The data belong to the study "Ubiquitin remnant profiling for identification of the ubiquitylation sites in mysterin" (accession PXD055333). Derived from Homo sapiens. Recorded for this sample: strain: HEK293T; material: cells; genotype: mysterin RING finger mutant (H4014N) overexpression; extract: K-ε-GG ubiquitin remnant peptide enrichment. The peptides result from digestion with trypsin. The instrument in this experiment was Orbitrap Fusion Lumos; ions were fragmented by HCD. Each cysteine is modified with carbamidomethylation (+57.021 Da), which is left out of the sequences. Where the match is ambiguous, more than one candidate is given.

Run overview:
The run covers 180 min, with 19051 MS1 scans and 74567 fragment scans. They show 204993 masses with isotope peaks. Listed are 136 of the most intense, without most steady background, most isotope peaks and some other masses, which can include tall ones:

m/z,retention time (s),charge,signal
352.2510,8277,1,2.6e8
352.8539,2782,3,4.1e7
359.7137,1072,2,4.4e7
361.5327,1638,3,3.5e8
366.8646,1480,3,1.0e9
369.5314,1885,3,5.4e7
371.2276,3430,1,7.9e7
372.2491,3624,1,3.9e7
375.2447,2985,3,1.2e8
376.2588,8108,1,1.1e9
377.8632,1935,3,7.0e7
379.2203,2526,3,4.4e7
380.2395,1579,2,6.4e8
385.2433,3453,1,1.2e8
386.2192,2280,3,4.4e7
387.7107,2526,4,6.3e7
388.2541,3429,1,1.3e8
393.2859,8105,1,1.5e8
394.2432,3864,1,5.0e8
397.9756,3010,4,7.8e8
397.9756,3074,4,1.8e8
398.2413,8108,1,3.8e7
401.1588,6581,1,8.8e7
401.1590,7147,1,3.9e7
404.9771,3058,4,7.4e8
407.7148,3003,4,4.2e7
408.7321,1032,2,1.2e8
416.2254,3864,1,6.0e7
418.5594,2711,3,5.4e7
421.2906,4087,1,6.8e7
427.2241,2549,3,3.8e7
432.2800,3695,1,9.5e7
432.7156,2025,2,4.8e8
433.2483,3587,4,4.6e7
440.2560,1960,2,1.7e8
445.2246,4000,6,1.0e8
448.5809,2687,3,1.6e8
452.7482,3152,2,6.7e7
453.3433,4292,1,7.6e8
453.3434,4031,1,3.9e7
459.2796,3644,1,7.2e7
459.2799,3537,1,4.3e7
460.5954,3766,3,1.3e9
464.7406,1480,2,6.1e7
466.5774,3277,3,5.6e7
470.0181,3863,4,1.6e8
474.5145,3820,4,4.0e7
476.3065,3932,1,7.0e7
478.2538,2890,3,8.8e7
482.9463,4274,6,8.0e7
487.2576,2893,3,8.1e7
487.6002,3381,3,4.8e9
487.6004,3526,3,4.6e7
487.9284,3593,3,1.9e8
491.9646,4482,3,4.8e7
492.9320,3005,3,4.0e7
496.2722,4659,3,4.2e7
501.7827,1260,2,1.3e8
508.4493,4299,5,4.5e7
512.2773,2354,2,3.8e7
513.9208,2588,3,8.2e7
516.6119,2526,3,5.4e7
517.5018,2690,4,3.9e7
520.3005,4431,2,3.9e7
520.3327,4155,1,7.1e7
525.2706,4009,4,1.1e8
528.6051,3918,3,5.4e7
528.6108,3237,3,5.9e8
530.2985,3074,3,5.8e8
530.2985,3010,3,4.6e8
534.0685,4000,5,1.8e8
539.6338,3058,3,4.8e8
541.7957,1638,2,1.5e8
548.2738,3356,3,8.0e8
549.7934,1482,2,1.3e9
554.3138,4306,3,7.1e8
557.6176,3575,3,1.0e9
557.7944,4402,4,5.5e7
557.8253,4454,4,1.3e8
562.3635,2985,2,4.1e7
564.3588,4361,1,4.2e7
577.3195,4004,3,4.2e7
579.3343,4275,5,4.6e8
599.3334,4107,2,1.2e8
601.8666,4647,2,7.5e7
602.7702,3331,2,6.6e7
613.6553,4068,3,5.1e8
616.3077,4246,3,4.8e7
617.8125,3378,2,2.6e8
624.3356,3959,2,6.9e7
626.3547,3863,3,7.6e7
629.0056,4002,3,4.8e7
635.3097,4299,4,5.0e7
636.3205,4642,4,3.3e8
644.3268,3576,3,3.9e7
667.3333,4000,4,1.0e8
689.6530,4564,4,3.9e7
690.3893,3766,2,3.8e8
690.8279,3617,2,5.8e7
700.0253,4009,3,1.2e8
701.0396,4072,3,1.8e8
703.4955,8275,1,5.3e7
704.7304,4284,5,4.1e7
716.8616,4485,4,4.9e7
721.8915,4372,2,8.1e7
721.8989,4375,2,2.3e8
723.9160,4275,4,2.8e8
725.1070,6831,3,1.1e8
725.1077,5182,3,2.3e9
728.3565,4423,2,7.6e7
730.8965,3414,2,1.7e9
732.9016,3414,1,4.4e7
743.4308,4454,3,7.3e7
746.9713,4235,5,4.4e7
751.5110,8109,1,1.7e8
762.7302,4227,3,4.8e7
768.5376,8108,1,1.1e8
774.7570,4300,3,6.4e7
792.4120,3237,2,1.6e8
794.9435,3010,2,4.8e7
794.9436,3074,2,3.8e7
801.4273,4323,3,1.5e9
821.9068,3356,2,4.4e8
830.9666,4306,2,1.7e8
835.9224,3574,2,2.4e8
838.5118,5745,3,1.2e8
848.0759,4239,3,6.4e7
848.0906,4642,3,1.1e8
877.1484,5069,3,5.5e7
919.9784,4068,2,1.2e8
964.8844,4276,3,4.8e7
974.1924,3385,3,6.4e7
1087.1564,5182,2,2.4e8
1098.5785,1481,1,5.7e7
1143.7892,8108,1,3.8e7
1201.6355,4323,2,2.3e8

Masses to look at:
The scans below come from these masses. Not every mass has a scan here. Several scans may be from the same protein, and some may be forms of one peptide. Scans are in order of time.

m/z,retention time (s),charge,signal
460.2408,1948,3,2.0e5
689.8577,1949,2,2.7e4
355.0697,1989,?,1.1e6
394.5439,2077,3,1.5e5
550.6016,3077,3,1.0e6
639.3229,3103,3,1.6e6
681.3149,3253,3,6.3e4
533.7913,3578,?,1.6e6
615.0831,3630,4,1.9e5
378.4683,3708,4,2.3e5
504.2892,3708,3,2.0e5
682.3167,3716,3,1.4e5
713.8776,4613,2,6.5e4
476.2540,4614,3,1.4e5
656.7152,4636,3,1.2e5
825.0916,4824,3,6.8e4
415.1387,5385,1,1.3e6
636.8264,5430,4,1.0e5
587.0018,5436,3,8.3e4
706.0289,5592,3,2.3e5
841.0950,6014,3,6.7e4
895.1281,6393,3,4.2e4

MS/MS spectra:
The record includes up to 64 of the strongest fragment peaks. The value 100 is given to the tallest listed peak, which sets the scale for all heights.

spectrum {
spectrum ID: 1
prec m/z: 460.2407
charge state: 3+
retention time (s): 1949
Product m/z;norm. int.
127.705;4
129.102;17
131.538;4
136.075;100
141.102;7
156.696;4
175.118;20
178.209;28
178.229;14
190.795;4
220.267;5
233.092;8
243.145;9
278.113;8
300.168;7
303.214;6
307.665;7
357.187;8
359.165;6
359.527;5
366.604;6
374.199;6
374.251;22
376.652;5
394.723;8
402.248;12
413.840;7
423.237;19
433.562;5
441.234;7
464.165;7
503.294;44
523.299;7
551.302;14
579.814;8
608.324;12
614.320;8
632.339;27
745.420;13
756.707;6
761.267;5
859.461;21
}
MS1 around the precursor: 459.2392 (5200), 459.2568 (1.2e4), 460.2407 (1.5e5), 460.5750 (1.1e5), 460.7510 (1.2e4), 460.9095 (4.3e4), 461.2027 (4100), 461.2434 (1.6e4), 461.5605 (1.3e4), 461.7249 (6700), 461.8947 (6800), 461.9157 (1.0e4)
What each peak is: 175.118 y1; 303.214 y2; 374.251 y3; 503.294 y4; 632.339 y5; 745.420 y6; 859.461 y7; 551.302 y8++; 608.324 y9++; 278.113 b2; 243.145 y4-H2O++; 614.320 y5-H2O; 307.665 y5-H2O++; 357.187 NK[+114.0429] internal; 136.075 Imm-Y
Sequence: YNK[+114.0429]NLEEAKR, 99%
From: ATP-dependent translocase ABCB1 (ABCB1, P08183)

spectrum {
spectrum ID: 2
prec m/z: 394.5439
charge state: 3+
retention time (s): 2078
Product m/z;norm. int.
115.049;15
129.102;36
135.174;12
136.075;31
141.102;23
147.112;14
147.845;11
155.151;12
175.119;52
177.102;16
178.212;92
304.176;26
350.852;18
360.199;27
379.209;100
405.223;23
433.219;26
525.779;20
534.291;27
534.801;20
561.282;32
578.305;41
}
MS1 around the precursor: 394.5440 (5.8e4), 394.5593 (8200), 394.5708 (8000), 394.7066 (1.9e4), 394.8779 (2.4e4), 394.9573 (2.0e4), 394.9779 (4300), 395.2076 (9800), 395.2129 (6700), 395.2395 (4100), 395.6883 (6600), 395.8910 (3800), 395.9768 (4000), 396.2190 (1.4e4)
What each peak is: 175.119 y1; 379.209 y3; 304.176 b2; 433.219 b3; 561.282 b4; 405.223 a3
Sequence: RFEQK[+114.0429]GFR, 98%
From: Isoform 3 of Nucleoside diphosphate kinase B (NME2, P22392-2) (or a close relative)

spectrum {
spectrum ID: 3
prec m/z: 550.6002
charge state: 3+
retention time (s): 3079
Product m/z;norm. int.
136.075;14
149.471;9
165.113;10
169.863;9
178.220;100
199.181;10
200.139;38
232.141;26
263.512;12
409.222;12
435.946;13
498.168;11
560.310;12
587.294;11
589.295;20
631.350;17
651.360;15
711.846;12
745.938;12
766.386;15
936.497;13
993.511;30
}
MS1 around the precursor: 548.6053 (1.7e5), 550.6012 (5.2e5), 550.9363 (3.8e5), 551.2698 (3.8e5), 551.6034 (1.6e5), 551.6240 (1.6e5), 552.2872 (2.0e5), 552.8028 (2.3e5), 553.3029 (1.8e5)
What each peak is: 409.222 y3; 651.360 y4; 766.386 y5; 936.497 y7; 993.511 y8; 711.846 y12++; 200.139 a2
Sequence: NIGENEGGIDK[+114.0429]FSR, 90%
From: 1,4-alpha-glucan-branching enzyme (GBE1, Q04446)

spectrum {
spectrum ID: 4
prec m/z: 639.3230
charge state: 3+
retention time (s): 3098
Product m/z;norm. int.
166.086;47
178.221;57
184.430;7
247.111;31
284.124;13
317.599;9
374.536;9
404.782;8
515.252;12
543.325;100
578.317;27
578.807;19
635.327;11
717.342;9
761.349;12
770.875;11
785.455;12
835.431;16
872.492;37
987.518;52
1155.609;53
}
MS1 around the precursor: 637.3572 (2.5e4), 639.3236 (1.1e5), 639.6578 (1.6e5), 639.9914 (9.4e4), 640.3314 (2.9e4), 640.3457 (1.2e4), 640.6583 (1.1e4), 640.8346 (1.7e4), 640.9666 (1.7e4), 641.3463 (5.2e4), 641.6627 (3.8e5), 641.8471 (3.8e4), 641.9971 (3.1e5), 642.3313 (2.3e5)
What each peak is: 543.325 y5; 785.455 y6; 872.492 y7; 987.518 y8; 1155.609 y10; 635.327 y11++; 835.431 y15++; 247.111 b2; 761.349 b7; 284.124 PAD internal
Sequence: VM[+15.9949]LGETNPADSK[+114.0429]PGTIR, 90%
From: Isoform 3 of Nucleoside diphosphate kinase B (NME2, P22392-2) (or a close relative)

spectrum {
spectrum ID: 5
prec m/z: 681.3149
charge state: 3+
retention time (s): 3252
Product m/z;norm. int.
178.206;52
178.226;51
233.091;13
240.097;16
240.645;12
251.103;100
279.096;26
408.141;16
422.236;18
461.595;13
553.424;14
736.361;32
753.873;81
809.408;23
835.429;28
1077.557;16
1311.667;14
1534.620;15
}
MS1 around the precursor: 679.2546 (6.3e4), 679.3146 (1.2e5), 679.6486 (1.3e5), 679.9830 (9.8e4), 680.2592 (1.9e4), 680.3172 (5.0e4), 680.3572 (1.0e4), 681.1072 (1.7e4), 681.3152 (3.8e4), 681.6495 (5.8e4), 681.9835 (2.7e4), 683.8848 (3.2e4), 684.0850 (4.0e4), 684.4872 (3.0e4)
What each peak is: 422.236 y3; 736.361 y6; 835.429 y7; 1077.557 y8; 753.873 y12++; 279.096 b2; 408.141 b3; 251.103 a2
Sequence: DYEQPTCAK[+114.0429]VENAQFK, 90%
From: Protein TASOR (TASOR, Q9UK61)

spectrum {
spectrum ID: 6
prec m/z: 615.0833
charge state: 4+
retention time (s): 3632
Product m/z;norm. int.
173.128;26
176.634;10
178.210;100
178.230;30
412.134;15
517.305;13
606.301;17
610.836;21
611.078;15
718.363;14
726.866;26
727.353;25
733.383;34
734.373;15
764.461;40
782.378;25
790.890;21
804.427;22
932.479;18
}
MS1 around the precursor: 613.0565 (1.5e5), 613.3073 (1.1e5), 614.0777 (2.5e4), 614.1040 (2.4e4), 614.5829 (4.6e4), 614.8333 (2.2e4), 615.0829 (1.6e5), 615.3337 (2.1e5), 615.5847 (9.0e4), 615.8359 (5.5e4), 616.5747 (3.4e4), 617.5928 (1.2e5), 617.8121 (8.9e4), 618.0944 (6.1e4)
What each peak is: 517.305 y4; 733.383 y6; 804.427 y7; 932.479 y8; 726.866 y11++; 790.890 y12++; 764.461 b7; 782.378 y12-NH3++; 173.128 a2; 610.836 p-NH3++++
Sequence: SLIHTVLLQK[+114.0429]DYQASEDKVR, 90%
From: F-box/LRR-repeat protein 18 (FBXL18, Q96ME1)

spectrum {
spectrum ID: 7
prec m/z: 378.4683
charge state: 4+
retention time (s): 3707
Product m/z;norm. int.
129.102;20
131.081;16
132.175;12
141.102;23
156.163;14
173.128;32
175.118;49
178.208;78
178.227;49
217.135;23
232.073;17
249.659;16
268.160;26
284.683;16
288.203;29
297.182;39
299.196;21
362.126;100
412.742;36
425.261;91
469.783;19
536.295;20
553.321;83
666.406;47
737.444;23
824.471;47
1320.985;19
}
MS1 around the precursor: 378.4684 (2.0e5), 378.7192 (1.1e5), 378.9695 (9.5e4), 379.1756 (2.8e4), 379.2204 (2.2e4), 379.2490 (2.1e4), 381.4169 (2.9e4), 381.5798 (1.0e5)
What each peak is: 175.118 y1; 288.203 y2; 425.261 y3; 553.321 y4; 666.406 y5; 737.444 y6; 824.471 y7; 412.742 y7++; 536.295 y4-NH3; 173.128 a2
Sequence: LSK[+114.0429]MLSALQHLR, 99%
From: F-box/LRR-repeat protein 18 (FBXL18, Q96ME1)

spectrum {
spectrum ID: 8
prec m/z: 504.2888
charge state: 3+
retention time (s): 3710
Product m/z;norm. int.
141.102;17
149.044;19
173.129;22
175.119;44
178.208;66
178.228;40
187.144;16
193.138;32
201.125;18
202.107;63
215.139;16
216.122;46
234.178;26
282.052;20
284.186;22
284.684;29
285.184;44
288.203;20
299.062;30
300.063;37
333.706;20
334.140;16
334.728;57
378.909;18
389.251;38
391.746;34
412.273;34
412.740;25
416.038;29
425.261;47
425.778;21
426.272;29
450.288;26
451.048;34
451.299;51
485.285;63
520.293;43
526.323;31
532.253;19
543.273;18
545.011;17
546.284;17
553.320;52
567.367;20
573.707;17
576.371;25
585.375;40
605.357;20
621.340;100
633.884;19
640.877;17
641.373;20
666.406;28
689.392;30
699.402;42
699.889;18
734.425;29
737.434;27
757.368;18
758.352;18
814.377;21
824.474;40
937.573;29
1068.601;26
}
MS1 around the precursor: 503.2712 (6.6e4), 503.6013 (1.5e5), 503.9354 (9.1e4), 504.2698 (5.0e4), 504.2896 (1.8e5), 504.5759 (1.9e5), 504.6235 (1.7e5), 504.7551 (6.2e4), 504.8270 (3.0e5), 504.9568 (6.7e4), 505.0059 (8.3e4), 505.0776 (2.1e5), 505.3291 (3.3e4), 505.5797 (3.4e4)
The same neutral mass as scan 7, in a different charge state and at about the same time. The peaks in common include scan 7's y1, y2, y3, y4, y5, y6, y7 and y7++.
What each peak is: 175.119 y1; 288.203 y2; 425.261 y3; 553.320 y4; 666.406 y5; 333.706 y5++; 737.434 y6; 824.474 y7; 412.740 y7++; 1068.601 y9; 201.125 b2; 173.129 a2
Sequence: LSK[+114.0429]MLSALQHLR, 99%
From: F-box/LRR-repeat protein 18 (FBXL18, Q96ME1)

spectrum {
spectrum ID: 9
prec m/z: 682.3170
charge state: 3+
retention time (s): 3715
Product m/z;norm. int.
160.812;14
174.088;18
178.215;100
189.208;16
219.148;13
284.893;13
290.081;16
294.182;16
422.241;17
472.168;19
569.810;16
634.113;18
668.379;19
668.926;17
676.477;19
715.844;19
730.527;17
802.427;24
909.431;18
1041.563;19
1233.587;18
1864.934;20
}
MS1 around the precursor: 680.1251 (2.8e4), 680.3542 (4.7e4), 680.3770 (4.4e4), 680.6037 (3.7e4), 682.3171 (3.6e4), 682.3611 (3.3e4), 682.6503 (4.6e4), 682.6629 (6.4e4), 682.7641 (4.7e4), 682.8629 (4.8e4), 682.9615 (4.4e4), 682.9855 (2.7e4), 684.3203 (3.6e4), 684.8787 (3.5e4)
What each peak is: 294.182 y2; 422.241 y3; 668.379 y5; 174.088 a2
Sequence: NSDADFQNNEK[+114.0429]FVQFK, 60%; or something else, 40%
From: E3 SUMO-protein ligase NSE2 (NSMCE2, Q96MF7), if the peptide is right

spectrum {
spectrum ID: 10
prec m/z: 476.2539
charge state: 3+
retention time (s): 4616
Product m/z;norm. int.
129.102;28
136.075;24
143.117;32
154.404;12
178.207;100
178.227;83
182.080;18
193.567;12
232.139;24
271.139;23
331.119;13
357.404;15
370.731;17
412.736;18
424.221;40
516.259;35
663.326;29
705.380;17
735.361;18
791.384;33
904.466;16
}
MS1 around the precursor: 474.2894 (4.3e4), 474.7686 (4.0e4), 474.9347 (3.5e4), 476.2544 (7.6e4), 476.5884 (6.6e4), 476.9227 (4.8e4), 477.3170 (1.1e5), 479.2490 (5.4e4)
What each peak is: 182.080 y1; 424.221 y2; 516.259 b4; 663.326 b5; 791.384 b7; 904.466 b8; 136.075 Imm-Y
Sequence: DRPFFAGLVK[+114.0429]Y, 99%
From: Isoform 3 of Nucleoside diphosphate kinase B (NME2, P22392-2) (or a close relative)

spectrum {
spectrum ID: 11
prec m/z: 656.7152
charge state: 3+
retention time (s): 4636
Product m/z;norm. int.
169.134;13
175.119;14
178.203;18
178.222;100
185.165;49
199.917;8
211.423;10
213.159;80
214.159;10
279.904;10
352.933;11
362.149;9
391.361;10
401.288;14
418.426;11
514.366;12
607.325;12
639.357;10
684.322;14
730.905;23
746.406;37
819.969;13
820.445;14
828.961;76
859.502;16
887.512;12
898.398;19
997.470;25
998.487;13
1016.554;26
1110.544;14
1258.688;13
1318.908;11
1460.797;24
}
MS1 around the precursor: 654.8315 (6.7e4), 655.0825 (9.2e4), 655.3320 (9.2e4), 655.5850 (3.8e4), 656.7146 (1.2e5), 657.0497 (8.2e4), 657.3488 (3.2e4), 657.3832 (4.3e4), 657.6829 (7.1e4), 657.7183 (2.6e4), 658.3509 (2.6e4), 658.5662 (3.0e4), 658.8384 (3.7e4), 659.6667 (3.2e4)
What each peak is: 175.119 y1; 401.288 y3; 514.366 y4; 887.512 y7; 1016.554 y8; 1258.688 y9; 1460.797 y11; 730.905 y11++; 828.961 y13++; 213.159 b2; 820.445 y13-NH3++; 185.165 a2
Sequence: VLVPVTTK[+114.0429]ENMQILLR, 99%
From: Chaperone Ric-8B (RIC8B, Q9NVN3)

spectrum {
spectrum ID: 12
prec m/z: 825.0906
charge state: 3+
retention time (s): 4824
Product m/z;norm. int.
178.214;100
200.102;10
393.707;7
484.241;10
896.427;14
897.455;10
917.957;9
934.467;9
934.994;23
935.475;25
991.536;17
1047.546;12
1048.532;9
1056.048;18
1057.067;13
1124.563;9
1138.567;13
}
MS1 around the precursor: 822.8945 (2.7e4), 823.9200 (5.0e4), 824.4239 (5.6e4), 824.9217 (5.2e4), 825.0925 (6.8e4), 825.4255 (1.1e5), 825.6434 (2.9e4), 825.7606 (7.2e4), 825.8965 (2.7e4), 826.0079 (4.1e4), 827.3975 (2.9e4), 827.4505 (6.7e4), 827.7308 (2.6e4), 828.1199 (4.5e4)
What each peak is: 484.241 y4; 896.427 y8; 1138.567 y10; 934.994 y15++; 991.536 y16++; 1056.048 y17++; 200.102 b3; 1047.546 y17-NH3++
Sequence: GAAYEIFK[+114.0429]IIDNKPSIDSYSK, 75%; or GAAYEIFKIIDNK[+114.0429]PSIDSYSK, 15%
From: ATP-dependent translocase ABCB1 (ABCB1, P08183)

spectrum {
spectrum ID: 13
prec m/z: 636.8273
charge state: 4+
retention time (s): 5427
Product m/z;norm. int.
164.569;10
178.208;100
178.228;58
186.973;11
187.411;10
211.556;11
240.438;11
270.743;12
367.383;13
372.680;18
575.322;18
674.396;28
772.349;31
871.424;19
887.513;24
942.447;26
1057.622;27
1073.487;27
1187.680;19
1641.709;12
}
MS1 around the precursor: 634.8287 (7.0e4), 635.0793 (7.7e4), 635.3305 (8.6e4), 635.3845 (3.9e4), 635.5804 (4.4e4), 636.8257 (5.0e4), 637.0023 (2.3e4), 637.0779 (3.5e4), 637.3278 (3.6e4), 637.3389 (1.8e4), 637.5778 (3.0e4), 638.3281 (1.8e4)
What each peak is: 575.322 y4; 674.396 y5; 887.513 y7; 1057.622 y9; 772.349 b7; 871.424 b8; 942.447 b9; 1073.487 b10
Sequence: YMHSGPVVAMVWEGLNVVK[+114.0429]TGR, 90%
From: Isoform 3 of Nucleoside diphosphate kinase B (NME2, P22392-2) (or a close relative)

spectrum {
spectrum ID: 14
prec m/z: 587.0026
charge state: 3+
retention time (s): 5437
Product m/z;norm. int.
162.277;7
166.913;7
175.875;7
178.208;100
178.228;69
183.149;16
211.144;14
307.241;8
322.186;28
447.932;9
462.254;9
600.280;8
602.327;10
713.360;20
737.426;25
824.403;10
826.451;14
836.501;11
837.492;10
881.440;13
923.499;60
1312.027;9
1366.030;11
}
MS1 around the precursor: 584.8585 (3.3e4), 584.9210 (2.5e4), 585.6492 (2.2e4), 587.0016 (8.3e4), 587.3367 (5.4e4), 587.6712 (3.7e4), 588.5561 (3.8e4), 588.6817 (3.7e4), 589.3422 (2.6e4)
What each peak is: 322.186 y2; 600.280 y4; 713.360 y5; 826.451 y6; 923.499 y7; 462.254 y7++; 737.426 b6; 836.501 b7
Sequence: GK[+114.0429]NPLLVPLLYDFR, 90%
From: Histone-lysine N-methyltransferase SETDB1 (SETDB1, Q15047)

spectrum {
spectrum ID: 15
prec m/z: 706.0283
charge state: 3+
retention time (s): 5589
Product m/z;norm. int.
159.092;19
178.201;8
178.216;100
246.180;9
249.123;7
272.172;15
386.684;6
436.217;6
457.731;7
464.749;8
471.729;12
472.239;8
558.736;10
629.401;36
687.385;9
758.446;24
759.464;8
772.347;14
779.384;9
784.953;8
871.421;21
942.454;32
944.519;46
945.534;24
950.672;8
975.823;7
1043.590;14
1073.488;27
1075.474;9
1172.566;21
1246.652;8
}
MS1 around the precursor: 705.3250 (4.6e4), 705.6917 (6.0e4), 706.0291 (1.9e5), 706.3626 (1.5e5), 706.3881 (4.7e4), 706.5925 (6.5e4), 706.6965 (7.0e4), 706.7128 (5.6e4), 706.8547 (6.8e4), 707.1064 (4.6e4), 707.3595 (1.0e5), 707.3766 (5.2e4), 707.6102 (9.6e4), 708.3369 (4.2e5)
Compared with scan 13, the neutral mass is about 428.22 Da lighter. Recurring here: scan 13's b7, b8, b9 and b10. Shifted by that mass: scan 13's y5 to 246.180 (y2 here), y9 to 629.401 (y6 here).
What each peak is: 246.180 y2; 629.401 y6; 758.446 y7; 944.519 y8; 1043.590 y9; 772.347 b7; 871.421 b8; 436.217 b8++; 942.454 b9; 471.729 b9++; 1073.488 b10; 1172.566 b11; 159.092 Imm-W
Sequence: YMHSGPVVAMVWEGLNVVK, 90%
From: Isoform 3 of Nucleoside diphosphate kinase B (NME2, P22392-2) (or a close relative)

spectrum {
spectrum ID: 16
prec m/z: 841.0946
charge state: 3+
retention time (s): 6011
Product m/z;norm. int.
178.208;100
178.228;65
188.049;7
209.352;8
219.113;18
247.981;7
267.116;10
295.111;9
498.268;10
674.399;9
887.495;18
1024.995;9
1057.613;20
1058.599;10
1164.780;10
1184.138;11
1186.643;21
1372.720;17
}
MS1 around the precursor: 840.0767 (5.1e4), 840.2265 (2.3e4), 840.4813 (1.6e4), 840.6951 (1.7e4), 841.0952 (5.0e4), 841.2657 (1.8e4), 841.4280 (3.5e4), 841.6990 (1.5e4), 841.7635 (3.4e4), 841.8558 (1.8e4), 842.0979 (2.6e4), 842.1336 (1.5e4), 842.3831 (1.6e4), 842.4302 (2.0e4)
What each peak is: 674.399 y5; 887.495 y7; 1057.613 y9; 1186.643 y10; 1372.720 y11; 295.111 b2; 267.116 a2
Sequence: YMNSGPVVAMVWEGLNVVK[+114.0429]TGR, 90%
From: Isoform 3 of Nucleoside diphosphate kinase B (NME2, P22392-2) (or a close relative)

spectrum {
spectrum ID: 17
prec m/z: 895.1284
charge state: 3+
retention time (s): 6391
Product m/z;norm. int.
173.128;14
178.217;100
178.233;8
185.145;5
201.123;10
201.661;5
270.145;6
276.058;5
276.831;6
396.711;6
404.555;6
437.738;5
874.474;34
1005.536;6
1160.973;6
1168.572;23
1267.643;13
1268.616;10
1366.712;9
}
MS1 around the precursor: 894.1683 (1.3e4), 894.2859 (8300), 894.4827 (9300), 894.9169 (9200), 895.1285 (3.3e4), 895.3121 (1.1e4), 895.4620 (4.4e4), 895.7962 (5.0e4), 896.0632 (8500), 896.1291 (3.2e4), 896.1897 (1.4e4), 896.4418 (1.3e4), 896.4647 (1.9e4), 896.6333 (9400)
What each peak is: 874.474 y8; 437.738 y8++; 1168.572 y10; 1267.643 y11; 1366.712 y12; 201.123 b2; 270.145 b3-H2O; 173.128 a2
Sequence: SLSLANLGMMGK[+114.0429]VVYMPALSDMLK, 60%; or something else, 40%
From: F-box/LRR-repeat protein 18 (FBXL18, Q96ME1), if the peptide is right

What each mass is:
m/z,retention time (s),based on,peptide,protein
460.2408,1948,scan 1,YNK[+114.0429]NLEEAKR,ABCB1
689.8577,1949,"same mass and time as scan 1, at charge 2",YNK[+114.0429]NLEEAKR,ABCB1
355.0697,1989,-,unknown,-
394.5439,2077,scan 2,RFEQK[+114.0429]GFR,NME2 (or a close relative)
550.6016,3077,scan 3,NIGENEGGIDK[+114.0429]FSR,GBE1
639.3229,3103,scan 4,VM[+15.9949]LGETNPADSK[+114.0429]PGTIR,NME2 (or a close relative)
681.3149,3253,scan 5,DYEQPTCAK[+114.0429]VENAQFK,TASOR
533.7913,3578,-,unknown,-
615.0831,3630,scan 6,SLIHTVLLQK[+114.0429]DYQASEDKVR,FBXL18
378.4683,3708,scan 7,LSK[+114.0429]MLSALQHLR,FBXL18
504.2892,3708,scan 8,LSK[+114.0429]MLSALQHLR,FBXL18
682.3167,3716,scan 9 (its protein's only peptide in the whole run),NSDADFQNNEK[+114.0429]FVQFK (uncertain),"NSMCE2, if the peptide is right (rests on one peptide)"
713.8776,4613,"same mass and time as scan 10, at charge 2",DRPFFAGLVK[+114.0429]Y,NME2 (or a close relative)
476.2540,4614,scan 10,DRPFFAGLVK[+114.0429]Y,NME2 (or a close relative)
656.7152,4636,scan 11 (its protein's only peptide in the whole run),VLVPVTTK[+114.0429]ENMQILLR,RIC8B (rests on one peptide)
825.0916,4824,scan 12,GAAYEIFK[+114.0429]IIDNKPSIDSYSK (site uncertain),ABCB1
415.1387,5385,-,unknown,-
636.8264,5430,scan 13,YMHSGPVVAMVWEGLNVVK[+114.0429]TGR,NME2 (or a close relative)
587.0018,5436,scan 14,GK[+114.0429]NPLLVPLLYDFR,SETDB1
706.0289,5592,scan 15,YMHSGPVVAMVWEGLNVVK,NME2 (or a close relative)
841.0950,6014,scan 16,YMNSGPVVAMVWEGLNVVK[+114.0429]TGR,NME2 (or a close relative)
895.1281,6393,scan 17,SLSLANLGMMGK[+114.0429]VVYMPALSDMLK (uncertain),"FBXL18, if the peptide is right"

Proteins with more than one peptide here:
- Scans 1 and 12: 2 peptides of ATP-dependent translocase ABCB1 (ABCB1, P08183). These scans cover residues 277-286 and 360-380 of its 1280 residues.
- Scans 2, 4, 10, 13, 15 and 16: 6 peptides of Isoform 3 of Nucleoside diphosphate kinase B (NME2, P22392-2). These scans cover residues 27-34, 57-105 and 182-203 of its 267 residues. Each could also come from a close relative.
- Scans 6, 7 and 8: 2 peptides of F-box/LRR-repeat protein 18 (FBXL18, Q96ME1). These scans cover residues 67-86 and 136-147 of its 718 residues. Scan 17 may belong here too.